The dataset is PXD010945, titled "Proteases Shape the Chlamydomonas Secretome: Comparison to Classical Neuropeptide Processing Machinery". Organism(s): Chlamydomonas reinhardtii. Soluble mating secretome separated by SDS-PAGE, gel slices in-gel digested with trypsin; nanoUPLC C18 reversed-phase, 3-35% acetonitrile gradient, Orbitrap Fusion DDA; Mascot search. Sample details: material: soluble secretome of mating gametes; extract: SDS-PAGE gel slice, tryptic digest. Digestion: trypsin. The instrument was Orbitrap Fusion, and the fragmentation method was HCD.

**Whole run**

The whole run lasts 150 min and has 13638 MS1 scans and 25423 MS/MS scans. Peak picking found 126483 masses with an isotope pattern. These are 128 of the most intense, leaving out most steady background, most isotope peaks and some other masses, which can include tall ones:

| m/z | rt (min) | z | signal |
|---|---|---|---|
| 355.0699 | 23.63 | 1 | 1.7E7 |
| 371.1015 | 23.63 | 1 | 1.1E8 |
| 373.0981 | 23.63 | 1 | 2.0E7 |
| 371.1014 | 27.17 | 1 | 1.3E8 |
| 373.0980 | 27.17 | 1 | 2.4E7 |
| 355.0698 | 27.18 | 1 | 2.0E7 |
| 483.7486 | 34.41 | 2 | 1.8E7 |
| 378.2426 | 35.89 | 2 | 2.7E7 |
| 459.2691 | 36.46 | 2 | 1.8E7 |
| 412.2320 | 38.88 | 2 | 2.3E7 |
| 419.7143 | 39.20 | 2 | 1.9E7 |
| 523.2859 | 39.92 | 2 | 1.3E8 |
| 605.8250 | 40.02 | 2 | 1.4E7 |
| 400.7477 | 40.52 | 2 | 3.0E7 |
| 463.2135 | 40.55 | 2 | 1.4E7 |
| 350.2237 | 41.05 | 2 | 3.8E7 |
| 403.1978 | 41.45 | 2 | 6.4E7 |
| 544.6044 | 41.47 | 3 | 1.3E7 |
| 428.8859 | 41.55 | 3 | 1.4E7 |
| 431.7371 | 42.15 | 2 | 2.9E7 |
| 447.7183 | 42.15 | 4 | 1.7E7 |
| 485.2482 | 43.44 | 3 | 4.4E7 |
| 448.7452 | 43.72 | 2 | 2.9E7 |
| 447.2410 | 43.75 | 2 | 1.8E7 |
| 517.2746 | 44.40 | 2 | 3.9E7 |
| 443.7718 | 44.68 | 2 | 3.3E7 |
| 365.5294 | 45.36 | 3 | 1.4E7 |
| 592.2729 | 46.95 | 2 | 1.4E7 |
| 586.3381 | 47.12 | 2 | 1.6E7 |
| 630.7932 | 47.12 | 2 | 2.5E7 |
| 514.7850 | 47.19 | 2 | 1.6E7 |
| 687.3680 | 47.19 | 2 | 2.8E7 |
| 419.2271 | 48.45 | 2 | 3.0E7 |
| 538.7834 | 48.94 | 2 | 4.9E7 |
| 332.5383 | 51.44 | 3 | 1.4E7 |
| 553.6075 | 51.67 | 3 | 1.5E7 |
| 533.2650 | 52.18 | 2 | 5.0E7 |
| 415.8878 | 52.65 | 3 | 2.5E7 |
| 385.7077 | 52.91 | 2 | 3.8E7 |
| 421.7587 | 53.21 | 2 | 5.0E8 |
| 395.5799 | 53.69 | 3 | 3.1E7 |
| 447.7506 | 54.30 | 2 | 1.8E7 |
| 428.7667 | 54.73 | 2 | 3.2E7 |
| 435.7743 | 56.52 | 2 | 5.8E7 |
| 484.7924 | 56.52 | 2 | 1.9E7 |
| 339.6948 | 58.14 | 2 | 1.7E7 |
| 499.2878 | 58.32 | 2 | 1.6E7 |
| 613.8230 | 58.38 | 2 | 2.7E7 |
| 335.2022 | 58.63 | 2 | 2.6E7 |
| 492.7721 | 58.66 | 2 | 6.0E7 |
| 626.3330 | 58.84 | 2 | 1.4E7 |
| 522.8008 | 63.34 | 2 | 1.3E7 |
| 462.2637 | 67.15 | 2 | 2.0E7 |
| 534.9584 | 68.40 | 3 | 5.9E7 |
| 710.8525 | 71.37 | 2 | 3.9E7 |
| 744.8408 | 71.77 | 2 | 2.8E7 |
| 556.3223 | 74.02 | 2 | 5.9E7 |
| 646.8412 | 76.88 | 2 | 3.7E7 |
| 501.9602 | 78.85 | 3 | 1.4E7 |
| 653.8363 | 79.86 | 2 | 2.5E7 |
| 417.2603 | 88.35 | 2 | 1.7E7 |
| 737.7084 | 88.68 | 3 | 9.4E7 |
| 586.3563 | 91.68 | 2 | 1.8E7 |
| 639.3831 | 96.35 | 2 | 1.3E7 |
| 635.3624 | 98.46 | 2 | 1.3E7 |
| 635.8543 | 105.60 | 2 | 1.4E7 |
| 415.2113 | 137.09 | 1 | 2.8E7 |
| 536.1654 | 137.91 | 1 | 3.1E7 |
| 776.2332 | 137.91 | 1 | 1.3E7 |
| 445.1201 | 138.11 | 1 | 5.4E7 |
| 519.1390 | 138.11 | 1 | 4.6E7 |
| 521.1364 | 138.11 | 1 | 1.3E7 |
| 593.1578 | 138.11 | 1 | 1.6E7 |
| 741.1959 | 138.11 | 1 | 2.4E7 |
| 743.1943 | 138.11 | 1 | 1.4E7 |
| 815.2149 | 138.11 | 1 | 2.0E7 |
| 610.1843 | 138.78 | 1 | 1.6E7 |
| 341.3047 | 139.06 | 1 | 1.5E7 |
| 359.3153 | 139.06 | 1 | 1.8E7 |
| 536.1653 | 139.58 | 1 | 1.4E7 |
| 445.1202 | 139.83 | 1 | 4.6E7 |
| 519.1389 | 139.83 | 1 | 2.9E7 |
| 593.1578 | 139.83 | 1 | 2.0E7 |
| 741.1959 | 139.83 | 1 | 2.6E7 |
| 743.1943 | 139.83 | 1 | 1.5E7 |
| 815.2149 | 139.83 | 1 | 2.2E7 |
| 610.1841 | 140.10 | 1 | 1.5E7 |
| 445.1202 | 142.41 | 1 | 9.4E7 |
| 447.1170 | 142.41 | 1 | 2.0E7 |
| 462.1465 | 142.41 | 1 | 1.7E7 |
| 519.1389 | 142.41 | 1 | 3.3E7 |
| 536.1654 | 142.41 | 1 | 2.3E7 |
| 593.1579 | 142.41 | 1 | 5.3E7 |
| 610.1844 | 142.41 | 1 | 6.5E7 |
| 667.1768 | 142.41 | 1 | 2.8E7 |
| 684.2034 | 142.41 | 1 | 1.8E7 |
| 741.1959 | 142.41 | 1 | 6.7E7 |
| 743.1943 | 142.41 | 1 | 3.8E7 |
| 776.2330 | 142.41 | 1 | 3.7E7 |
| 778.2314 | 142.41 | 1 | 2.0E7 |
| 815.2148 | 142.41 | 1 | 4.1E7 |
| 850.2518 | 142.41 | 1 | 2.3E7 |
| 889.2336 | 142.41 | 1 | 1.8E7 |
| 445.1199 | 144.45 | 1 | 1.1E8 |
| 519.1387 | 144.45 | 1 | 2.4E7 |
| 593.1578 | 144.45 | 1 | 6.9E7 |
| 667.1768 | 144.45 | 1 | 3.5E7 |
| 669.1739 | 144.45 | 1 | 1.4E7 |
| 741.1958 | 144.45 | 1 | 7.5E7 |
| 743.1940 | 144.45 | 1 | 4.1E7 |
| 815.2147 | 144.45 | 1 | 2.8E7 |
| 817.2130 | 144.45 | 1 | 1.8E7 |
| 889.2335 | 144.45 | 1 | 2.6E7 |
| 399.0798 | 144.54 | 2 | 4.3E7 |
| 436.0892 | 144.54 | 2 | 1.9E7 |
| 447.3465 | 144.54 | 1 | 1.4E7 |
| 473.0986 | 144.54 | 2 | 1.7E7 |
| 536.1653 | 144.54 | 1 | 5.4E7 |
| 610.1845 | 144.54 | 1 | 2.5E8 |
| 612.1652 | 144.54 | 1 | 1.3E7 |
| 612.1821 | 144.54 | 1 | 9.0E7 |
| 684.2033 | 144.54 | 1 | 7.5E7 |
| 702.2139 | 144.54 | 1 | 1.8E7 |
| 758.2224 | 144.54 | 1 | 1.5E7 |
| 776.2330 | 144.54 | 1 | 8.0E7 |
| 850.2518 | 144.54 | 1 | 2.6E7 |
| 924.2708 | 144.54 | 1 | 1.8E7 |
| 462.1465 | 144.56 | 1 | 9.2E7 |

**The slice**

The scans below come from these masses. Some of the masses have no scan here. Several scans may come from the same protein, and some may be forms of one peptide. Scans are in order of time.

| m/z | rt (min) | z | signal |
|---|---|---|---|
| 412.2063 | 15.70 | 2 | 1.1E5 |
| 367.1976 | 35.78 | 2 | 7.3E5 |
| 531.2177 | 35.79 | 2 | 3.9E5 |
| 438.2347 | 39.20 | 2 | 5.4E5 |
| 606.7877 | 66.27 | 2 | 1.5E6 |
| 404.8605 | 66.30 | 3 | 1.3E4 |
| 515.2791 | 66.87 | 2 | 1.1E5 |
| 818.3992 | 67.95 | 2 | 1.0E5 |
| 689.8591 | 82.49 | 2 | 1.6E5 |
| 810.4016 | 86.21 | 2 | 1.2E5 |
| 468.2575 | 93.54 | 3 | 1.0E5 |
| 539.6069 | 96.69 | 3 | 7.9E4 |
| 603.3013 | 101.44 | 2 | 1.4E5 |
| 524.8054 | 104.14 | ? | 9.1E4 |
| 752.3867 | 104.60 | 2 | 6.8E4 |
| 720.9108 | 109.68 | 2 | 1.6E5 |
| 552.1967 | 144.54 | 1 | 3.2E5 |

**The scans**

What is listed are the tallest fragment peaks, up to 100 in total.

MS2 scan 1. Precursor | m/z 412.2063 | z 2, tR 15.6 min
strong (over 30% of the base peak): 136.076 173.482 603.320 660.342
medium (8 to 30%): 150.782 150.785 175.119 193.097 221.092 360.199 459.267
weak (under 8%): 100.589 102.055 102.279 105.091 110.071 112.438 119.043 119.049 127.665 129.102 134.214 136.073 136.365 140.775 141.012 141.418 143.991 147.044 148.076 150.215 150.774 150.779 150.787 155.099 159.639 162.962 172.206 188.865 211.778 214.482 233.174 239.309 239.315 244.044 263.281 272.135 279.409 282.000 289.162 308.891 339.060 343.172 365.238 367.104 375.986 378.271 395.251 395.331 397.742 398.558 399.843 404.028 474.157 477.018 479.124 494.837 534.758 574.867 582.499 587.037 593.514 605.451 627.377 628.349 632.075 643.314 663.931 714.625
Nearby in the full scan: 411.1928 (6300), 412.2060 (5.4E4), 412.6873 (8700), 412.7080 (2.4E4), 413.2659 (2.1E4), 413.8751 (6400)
Match: YGGSVANR
Certainty: 99%
Matched peaks:
ion	m/z
imm(Y)	136.08
y7	660.34
y6	603.32
b2	221.09
y3	360.20
y4	459.27
a2	193.10
y1	175.12
y2	289.16
y7-NH3	643.31
y3-NH3	343.17
y2-NH3	272.14

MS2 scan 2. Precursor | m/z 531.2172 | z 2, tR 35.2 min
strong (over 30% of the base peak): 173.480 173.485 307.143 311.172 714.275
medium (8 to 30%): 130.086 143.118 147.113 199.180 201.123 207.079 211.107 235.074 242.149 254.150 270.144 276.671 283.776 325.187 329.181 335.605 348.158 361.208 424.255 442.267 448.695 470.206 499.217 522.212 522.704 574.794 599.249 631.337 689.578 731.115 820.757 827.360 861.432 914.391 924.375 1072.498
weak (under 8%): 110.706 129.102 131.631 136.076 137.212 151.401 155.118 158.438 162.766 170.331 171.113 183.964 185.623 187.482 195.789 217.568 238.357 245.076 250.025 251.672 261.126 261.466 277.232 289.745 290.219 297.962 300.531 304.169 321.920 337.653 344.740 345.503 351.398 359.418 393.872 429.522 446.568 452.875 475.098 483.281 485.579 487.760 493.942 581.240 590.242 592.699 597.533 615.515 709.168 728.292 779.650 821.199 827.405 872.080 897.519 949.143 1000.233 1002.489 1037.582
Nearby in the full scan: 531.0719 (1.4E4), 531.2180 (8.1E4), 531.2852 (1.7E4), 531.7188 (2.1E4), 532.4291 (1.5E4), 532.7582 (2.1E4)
Match: M(+15.99)SLDEYC(+57.02)K
Certainty: 99%
Matched peaks:
ion	m/z
y5	714.28
y2	307.14
y7	914.39
y6	827.36
y3	470.21
parent-CH4SO++	499.22
parent-H2O++	522.21
y4	599.25
y1	147.11
b3	348.16
parent-NH3++	522.70
b2	235.07
y1-NH3	130.09
y7-H2O++	448.70
a2	207.08
y4-H2O	581.24
y1-H2O	129.10
imm(Y)	136.08

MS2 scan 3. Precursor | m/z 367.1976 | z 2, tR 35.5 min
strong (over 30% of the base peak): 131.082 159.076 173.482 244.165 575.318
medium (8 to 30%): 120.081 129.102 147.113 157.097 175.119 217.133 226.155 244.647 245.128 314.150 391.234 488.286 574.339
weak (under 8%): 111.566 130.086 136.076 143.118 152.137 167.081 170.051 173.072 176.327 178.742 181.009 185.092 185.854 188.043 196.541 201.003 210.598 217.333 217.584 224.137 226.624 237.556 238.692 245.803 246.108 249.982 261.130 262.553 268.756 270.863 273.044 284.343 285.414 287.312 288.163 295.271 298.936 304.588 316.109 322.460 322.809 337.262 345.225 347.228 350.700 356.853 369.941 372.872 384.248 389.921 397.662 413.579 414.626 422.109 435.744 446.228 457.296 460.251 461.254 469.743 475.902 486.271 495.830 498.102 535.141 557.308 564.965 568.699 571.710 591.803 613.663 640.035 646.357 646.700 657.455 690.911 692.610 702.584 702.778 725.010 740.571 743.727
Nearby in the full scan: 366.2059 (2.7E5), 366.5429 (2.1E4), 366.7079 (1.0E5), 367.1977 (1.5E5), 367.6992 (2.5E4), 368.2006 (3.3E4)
Match: SASPFPK
Certainty: 99%
Matched peaks:
ion	m/z
y2	244.17
a2	131.08
y5	575.32
b2	159.08
y4++	244.65
y2-H2O	226.16
y4	488.29
imm(F)	120.08
y3	391.23
int(SP-CO)	157.10
int(PF)	245.13
y1	147.11
int(PF-CO)	217.13
y1-H2O	129.10
int(SP)	185.09
int(SP-H2O)	167.08
y5-H2O	557.31
y5++	288.16
y6	646.36
y1-NH3	130.09
b3	246.11

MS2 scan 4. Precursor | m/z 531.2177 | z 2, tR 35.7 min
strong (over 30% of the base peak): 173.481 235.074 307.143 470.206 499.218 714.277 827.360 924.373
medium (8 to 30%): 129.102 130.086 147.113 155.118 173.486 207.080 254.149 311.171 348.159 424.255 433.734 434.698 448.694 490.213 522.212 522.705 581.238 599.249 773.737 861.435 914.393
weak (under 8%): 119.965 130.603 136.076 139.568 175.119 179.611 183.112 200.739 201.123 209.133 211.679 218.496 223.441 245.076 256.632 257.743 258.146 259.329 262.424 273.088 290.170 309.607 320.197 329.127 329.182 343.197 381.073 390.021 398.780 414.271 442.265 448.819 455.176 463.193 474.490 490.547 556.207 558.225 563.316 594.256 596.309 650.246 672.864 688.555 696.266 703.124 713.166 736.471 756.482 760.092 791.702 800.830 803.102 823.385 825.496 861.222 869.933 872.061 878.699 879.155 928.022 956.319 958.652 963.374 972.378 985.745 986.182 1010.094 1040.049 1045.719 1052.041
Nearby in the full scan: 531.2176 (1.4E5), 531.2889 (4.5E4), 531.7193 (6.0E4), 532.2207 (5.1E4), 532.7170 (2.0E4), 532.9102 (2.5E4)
Same precursor as scan 2. Recurring here: that scan's b3, y1, y2, y3, y4, y5, y6 and y7.
Match: M(+15.99)SLDEYC(+57.02)K
Certainty: 99%
Matched peaks:
ion	m/z
y5	714.28
parent-CH4SO++	499.22
y2	307.14
y3	470.21
b2	235.07
y6	827.36
y4	599.25
y7	914.39
a2	207.08
parent-H2O++	522.21
y1	147.11
parent-NH3++	522.71
b3	348.16
y4-H2O	581.24
y7-H2O++	448.69
y1-H2O	129.10
y1-NH3	130.09
imm(Y)	136.08
y5-H2O	696.27

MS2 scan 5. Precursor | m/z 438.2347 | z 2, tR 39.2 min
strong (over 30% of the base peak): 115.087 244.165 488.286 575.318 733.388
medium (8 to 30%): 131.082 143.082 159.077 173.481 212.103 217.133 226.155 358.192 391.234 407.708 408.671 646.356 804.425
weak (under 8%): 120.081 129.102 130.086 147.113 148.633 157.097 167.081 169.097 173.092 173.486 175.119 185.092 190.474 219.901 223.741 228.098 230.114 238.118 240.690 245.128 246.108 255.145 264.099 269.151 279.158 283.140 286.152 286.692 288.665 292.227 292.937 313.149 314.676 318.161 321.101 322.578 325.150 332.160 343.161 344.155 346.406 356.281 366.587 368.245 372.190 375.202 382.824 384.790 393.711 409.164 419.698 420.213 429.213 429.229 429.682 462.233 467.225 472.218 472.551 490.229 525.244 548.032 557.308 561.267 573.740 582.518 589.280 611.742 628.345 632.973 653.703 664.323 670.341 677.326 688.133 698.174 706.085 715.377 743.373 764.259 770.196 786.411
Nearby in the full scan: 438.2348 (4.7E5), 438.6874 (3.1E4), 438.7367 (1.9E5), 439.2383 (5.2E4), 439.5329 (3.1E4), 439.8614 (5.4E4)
Compared with scan 3, the neutral mass is about 142.07 Da heavier. Recurring here: that scan's y1, y2, y3, y4, y5 and y6.
Match: AASASPFPK
Certainty: 99%
Matched peaks:
ion	m/z
y7	733.39
y2	244.17
a2	115.09
y4	488.29
y5	575.32
b2	143.08
y6	646.36
y7-H2O++	358.19
int(AS-CO)	131.08
y2-H2O	226.16
int(AS)	159.08
y8	804.43
y3	391.23
b3-H2O	212.10
int(PF-CO)	217.13
y1	147.11
b3	230.11
int(PF)	245.13
y7-H2O	715.38
y8-H2O++	393.71
y1-H2O	129.10
parent-H2O++	429.23
y5-H2O	557.31
imm(F)	120.08
int(SPF)	332.16
int(SP-CO)	157.10
b6-H2O	467.23
int(SAS)	246.11
int(SP)	185.09
y1-NH3	130.09
int(SASP)	343.16
b4-H2O	283.14
y5-H2O++	279.16
y8-H2O	786.41
int(SAS-H2O)	228.10
int(SPFP)	429.21
y6-H2O	628.35
y6-H2O++	314.68
int(SP-H2O)	167.08

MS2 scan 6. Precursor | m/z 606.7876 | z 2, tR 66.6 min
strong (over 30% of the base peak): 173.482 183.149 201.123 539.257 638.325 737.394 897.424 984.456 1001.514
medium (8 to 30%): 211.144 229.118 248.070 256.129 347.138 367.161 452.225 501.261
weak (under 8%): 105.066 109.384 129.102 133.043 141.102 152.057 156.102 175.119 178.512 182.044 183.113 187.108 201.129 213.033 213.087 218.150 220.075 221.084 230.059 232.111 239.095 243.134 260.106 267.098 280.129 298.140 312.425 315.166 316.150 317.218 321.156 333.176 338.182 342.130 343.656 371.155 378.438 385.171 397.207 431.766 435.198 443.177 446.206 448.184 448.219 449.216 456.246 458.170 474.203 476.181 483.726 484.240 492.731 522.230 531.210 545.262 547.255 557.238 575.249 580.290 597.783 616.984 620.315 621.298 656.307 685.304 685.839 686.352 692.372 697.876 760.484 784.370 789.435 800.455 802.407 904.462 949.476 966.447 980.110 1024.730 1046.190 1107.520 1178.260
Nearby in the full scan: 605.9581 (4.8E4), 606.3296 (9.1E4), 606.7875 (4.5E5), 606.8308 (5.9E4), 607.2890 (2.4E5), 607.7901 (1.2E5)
Match: DLSC(+57.02)VVSNYR
Certainty: 99%
Matched peaks:
ion	m/z
y5	638.33
a2	201.12
y8	984.46
y6	737.39
y4	539.26
y7	897.42
b2	229.12
int(SC(+57.02))	248.07
y3	452.23
int(SC(+57.02)V)	347.14
int(C(+57.02)V-CO)	232.11
b3	316.15
y1	175.12
y2	338.18
y8++	492.73
b4-H2O	458.17
b5	575.25
y2-NH3	321.16
imm(C(cam))	133.04
parent-H2O++	597.78
int(C(+57.02)V)	260.11
y4-NH3	522.23
b3-H2O	298.14
int(SC(+57.02)VV)	446.21
b4	476.18
b5-H2O	557.24
y7++	449.22
int(SC(+57.02)-CO)	220.08
y8-H2O	966.45
b6-H2O	656.31
y3-NH3	435.20
a5	547.26
y5-NH3	621.30
int(VS)	187.11
y5-H2O	620.32
int(SC(+57.02)-H2O)	230.06
y8-H2O++	483.73
a4	448.18

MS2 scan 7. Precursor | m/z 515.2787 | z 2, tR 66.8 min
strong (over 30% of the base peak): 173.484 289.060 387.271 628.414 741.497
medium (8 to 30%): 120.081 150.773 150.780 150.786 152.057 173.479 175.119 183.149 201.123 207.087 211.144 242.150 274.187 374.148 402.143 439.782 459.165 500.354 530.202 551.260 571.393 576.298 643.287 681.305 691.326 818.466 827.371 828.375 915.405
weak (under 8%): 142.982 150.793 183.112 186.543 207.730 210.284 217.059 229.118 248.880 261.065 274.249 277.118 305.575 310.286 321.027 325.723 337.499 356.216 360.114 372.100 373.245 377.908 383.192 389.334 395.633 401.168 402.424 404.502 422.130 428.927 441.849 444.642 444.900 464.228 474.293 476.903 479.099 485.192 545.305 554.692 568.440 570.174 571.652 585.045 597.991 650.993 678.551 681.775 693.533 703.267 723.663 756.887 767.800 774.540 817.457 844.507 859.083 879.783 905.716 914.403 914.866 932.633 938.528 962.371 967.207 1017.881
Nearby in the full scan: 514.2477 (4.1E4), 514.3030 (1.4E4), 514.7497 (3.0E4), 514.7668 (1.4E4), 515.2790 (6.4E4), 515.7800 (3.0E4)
Match: C(+47.98)HLGAIIVR
Certainty: 90%
Matched peaks:
ion	m/z
y6	628.41
b2	289.06
y7	741.50
y3	387.27
y4	500.35
b3	402.14
y1	175.12
b5	530.20
y8++	439.78
y2	274.19
int(LGA)	242.15
y5	571.39
b6	643.29
b4	459.17
a3	374.15
a2	261.07

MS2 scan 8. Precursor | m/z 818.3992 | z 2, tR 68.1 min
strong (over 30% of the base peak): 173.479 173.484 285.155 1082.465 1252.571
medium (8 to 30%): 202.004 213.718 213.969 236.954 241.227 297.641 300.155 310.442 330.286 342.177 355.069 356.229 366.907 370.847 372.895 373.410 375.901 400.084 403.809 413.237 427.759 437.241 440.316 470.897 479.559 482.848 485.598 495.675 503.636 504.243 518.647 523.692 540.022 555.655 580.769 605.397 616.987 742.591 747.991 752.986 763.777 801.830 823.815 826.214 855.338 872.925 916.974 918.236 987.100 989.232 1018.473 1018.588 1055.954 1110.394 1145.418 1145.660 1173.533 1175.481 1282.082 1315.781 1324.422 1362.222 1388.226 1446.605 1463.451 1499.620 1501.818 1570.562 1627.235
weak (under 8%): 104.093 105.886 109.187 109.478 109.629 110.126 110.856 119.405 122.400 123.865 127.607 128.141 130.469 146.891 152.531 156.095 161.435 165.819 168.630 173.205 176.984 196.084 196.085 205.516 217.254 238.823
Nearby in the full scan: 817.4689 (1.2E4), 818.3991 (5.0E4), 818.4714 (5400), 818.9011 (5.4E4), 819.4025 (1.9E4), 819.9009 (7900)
Match: IGNVGINLEDM(+15.99)ESTK
Certainty: 55%
Alternatives: other, 45%
Matched peaks:
ion	m/z
y9	1082.47
b3	285.16
y11	1252.57
y9-CH4SO	1018.47
y7	855.34

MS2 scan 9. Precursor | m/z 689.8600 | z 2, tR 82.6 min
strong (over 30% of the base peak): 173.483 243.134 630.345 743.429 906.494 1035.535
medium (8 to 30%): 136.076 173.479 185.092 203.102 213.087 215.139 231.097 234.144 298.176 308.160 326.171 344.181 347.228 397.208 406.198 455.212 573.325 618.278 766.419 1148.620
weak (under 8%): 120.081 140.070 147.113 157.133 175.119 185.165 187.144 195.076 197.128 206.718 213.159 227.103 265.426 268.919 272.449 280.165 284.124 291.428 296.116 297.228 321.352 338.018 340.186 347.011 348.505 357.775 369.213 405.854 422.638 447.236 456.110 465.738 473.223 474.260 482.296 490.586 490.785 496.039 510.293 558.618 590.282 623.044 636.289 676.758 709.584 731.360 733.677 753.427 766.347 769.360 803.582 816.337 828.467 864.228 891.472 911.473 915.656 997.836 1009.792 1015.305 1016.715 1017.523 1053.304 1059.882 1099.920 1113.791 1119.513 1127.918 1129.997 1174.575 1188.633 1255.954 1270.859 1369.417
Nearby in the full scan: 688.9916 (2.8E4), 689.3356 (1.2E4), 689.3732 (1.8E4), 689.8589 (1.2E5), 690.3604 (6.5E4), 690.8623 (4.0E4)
Match: ETLEYLGPELSK
Certainty: 99%
Matched peaks:
ion	m/z
y6	630.35
y7	743.43
y8	906.49
int(LE)	243.13
y9	1035.54
b2-H2O	213.09
y5	573.33
b4-H2O	455.21
b3-H2O	326.17
y2	234.14
int(TL)	215.14
y3	347.23
imm(Y)	136.08
b3	344.18
y10	1148.62
b2	231.10
b5-H2O	618.28
int(LGPE)	397.21
a2	203.10
int(LEY)	406.20
int(PEL)	340.19
b4	473.22
y9-H2O	1017.52
b5	636.29
int(TL-H2O)	197.13
int(TL-CO)	187.14
int(GPE)	284.12
int(PE)	227.10
b6-H2O	731.36
y1	147.11

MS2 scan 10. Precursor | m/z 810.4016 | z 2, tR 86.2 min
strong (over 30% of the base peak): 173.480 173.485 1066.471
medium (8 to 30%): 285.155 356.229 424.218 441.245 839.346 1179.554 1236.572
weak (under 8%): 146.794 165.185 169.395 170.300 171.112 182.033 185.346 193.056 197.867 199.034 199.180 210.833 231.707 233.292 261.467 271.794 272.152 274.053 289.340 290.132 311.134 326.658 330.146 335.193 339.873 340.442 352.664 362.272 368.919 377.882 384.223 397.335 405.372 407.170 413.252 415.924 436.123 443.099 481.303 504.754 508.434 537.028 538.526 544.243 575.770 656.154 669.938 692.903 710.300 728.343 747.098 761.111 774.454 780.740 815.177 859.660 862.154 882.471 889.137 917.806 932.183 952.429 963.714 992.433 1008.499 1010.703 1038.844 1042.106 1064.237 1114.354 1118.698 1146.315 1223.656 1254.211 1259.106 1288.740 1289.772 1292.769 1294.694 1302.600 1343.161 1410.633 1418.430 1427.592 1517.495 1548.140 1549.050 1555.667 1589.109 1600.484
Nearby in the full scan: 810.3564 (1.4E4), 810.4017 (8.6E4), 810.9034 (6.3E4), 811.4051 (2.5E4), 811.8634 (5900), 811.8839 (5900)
Match: IGNVGINLEDMESTK
Certainty: 99%
Matched peaks:
ion	m/z
y9	1066.47
y11	1236.57
b3	285.16
a4	356.23
b5-NH3	424.22
y10	1179.55
y7	839.35
b5	441.25
y6	710.30
y8	952.43
b2	171.11
b10-NH3	1008.50
y3	335.19
b4	384.22
a5	413.25

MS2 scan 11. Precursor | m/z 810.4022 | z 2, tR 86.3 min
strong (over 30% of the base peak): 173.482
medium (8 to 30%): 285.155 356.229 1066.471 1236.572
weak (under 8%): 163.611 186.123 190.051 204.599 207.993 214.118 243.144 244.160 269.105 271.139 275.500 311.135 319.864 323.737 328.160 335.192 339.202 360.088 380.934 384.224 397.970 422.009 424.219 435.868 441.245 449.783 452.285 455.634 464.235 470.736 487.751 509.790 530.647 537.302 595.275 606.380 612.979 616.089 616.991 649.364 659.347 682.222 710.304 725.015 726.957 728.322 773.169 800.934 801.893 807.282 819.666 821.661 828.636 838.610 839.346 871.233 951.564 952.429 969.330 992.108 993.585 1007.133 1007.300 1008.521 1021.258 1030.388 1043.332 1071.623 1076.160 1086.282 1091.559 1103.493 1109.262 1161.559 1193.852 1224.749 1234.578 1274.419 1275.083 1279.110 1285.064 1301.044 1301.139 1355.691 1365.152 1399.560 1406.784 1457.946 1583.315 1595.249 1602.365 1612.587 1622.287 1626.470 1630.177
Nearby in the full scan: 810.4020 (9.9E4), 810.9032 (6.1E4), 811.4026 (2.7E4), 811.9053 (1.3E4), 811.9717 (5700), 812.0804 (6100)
Same precursor as scan 10 and at about the same time. Recurring here: that scan's b4, b5, y3, y6, y7, y8, y9 and y11.
Match: IGNVGINLEDMESTK
Certainty: 99%
Matched peaks:
ion	m/z
y9	1066.47
y11	1236.57
b3	285.16
a4	356.23
y8	952.43
y5	595.28
b5-NH3	424.22
b4	384.22
int(GNV)	271.14
b6-NH3	537.30
b5	441.25
y6	710.30
parent-NH3++	801.89
y4	464.24
y7	839.35
y3	335.19
int(GNVG)	328.16

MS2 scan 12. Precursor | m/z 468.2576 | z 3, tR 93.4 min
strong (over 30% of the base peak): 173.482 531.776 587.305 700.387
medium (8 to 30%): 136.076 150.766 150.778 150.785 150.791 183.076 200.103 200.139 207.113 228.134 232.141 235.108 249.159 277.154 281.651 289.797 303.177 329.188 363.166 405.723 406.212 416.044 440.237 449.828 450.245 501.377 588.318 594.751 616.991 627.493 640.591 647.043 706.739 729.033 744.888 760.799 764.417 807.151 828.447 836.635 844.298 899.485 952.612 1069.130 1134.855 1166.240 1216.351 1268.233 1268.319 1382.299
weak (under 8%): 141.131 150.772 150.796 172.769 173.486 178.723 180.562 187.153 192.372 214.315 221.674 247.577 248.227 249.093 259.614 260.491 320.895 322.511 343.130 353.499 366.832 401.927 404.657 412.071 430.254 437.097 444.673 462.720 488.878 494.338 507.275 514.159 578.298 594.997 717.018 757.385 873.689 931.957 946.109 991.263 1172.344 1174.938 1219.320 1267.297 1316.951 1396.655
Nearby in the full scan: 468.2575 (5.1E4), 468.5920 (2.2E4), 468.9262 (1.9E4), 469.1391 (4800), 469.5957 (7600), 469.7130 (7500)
Match: GGILYAQLFHAGR
Certainty: 99%
Matched peaks:
ion	m/z
y5	587.31
y9++	531.78
y6	700.39
y4	440.24
y8++	450.25
imm(Y)	136.08
b3	228.13
y10++	588.32
y3	303.18
y8	899.49
int(YAQ)	363.17
a3	200.14
y7	828.45
y7-NH3++	406.21
y2	232.14

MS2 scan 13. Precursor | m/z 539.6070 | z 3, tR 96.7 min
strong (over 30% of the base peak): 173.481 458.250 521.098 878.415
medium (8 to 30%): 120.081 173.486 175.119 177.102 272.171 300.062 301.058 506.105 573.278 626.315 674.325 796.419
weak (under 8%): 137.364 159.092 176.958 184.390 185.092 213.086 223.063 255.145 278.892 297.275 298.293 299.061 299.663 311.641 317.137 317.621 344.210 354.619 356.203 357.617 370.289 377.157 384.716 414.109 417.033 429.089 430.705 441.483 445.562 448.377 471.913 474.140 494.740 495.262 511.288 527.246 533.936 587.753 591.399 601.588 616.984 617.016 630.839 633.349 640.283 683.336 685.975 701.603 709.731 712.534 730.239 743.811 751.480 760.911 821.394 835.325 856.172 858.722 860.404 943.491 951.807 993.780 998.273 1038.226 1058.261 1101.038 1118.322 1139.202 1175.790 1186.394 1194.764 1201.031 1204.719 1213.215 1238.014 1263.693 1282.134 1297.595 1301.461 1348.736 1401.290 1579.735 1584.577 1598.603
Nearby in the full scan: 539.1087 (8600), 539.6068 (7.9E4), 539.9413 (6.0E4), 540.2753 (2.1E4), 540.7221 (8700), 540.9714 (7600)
Match: DPAKDVIGFTDWPR
Certainty: 99%
Matched peaks:
ion	m/z
y3	458.25
y7	878.42
y5	674.33
b6	626.32
imm(F)	120.08
y4	573.28
y2	272.17
b8	796.42
y1	175.12
y6	821.39
imm(W)	159.09
int(PAKDV)	511.29
b5	527.25
y2-NH3	255.15
y7-H2O++	430.71
y7-H2O	860.40
a2	185.09
parent-NH3+++	533.94
b9	943.49
b2	213.09

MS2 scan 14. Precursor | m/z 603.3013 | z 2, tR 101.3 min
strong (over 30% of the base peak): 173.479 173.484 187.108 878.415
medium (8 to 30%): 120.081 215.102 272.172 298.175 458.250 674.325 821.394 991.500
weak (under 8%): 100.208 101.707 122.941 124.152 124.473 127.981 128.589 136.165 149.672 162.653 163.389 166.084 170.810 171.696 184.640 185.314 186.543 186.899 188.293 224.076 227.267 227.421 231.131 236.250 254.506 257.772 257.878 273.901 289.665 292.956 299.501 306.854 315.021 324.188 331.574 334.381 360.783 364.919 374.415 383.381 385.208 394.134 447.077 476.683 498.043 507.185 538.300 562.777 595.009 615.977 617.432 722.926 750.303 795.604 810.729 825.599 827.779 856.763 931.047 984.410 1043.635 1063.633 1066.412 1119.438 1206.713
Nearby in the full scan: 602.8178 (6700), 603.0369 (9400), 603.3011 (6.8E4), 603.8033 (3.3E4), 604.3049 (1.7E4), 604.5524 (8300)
Relative to scan 13, this peptide measures about 411.21 Da lighter. Recurring here: scan 13's y2, y3, y5, y6 and y7. Shifted by that mass: scan 13's b6 to 215.10 (b2 here), b8 to 385.21 (b4 here).
Match: DVIGFTDWPR
Certainty: 99%
Matched peaks:
ion	m/z
y7	878.42
a2	187.11
y5	674.33
y3	458.25
b2	215.10
y6	821.39
y8	991.50
y2	272.17
imm(F)	120.08
b4	385.21

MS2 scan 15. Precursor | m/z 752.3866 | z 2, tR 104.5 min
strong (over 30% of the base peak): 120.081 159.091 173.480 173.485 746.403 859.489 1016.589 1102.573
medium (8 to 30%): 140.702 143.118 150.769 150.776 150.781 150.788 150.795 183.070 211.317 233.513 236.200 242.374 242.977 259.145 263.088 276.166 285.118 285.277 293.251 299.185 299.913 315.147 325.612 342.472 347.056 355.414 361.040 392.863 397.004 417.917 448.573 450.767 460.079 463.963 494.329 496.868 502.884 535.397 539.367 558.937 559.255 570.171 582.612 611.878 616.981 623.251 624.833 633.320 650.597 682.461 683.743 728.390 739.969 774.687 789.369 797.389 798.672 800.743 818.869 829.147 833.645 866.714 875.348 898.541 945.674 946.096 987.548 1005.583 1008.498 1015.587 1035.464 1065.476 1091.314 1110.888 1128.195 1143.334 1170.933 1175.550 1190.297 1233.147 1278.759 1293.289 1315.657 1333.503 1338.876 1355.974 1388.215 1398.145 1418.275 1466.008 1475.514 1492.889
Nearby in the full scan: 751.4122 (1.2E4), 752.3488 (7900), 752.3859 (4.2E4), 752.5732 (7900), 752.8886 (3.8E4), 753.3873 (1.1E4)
Match: TGGSVDQLLEEVTR
Certainty: 90%
Matched peaks:
ion	m/z
y6	746.40
y9	1102.57
y7	859.49
y5	633.32
y8	987.55
y2	276.17
b4-H2O	285.12
y6-H2O	728.39

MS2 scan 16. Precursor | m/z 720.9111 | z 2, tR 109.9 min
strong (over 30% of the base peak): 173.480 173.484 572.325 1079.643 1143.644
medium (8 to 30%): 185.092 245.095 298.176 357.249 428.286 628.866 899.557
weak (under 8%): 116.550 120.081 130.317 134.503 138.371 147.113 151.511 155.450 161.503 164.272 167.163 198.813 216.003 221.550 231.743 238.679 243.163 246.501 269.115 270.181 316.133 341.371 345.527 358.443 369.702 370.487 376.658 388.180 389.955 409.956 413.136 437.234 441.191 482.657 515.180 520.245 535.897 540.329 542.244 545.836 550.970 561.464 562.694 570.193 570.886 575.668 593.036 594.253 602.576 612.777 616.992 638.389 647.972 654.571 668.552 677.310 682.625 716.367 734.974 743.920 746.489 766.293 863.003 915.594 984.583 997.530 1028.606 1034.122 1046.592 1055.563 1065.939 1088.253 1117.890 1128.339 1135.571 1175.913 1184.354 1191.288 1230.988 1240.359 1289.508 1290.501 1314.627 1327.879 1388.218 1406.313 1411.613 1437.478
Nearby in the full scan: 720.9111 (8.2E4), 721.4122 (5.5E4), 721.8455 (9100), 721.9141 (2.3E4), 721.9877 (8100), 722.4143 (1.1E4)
Match: (+42.01)-AALPM(+15.99)ASSLIAPLK
Certainty: 99%
Matched peaks:
ion	m/z
y11++	572.33
y11	1143.64
y11-CH4SO	1079.64
y3	357.25
b2	185.09
y4	428.29
y12++	628.87
y9	899.56
b3	298.18
y10	1046.59
y11-CH4SO++	540.33
a3	270.18
int(PM(+15.99)A)	316.13
y1	147.11

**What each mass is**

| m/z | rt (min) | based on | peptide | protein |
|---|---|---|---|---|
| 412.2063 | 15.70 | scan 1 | YGGSVANR | NADH:flavin oxidoreductase/NADH oxidase N-terminal domain-containing protein (A8J6R7) |
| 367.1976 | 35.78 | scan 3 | SASPFPK | Carbamoyl phosphate synthase arginine-specific small chain (A8IMN5) |
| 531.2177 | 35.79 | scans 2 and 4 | M(+15.99)SLDEYC(+57.02)K | Carbamoyl phosphate synthase arginine-specific small chain (A8IMN5) |
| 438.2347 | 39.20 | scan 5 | AASASPFPK | Carbamoyl phosphate synthase arginine-specific small chain (A8IMN5) |
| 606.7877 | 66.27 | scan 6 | DLSC(+57.02)VVSNYR | Carbamoyl phosphate synthase arginine-specific small chain (A8IMN5) |
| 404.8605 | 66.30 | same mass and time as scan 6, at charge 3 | DLSC(+57.02)VVSNYR | Carbamoyl phosphate synthase arginine-specific small chain (A8IMN5) |
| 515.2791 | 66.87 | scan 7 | C(+47.98)HLGAIIVR | Carbamoyl phosphate synthase arginine-specific small chain (A8IMN5) |
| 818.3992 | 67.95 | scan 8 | IGNVGINLEDM(+15.99)ESTK (uncertain) | Carbamoyl phosphate synthase arginine-specific small chain (A8IMN5), if the peptide is right |
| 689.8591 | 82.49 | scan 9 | ETLEYLGPELSK | NADH:flavin oxidoreductase/NADH oxidase N-terminal domain-containing protein (A8J6R7) |
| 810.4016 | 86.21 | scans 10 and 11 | IGNVGINLEDMESTK | Carbamoyl phosphate synthase arginine-specific small chain (A8IMN5) |
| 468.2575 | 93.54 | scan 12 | GGILYAQLFHAGR | NADH:flavin oxidoreductase/NADH oxidase N-terminal domain-containing protein (A8J6R7) |
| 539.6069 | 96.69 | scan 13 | DPAKDVIGFTDWPR | NADH:flavin oxidoreductase/NADH oxidase N-terminal domain-containing protein (A8J6R7) |
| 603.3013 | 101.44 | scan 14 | DVIGFTDWPR | NADH:flavin oxidoreductase/NADH oxidase N-terminal domain-containing protein (A8J6R7) |
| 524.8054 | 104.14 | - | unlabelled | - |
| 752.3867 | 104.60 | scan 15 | TGGSVDQLLEEVTR | Uncharacterized protein (A0A2K3DB95) |
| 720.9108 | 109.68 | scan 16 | (+42.01)-AALPM(+15.99)ASSLIAPLK | NADH:flavin oxidoreductase/NADH oxidase N-terminal domain-containing protein (A8J6R7) |
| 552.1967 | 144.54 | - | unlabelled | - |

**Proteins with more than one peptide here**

- Scans 1, 9, 12, 13, 14 and 16: 6 peptides of NADH:flavin oxidoreductase/NADH oxidase N-terminal domain-containing protein (CHLRE_17g727300v5, A8J6R7). These scans cover residues 2-15, 100-112, 205-212, 254-265 and 370-383 of its 391 residues.
- Scans 2, 3, 4, 5, 6, 7, 10 and 11: 6 peptides of Carbamoyl phosphate synthase arginine-specific small chain (CHLRE_06g308500v5, A8IMN5). These scans cover residues 72-80, 138-171 and 174-181 of its 461 residues. Scan 8 may belong here too.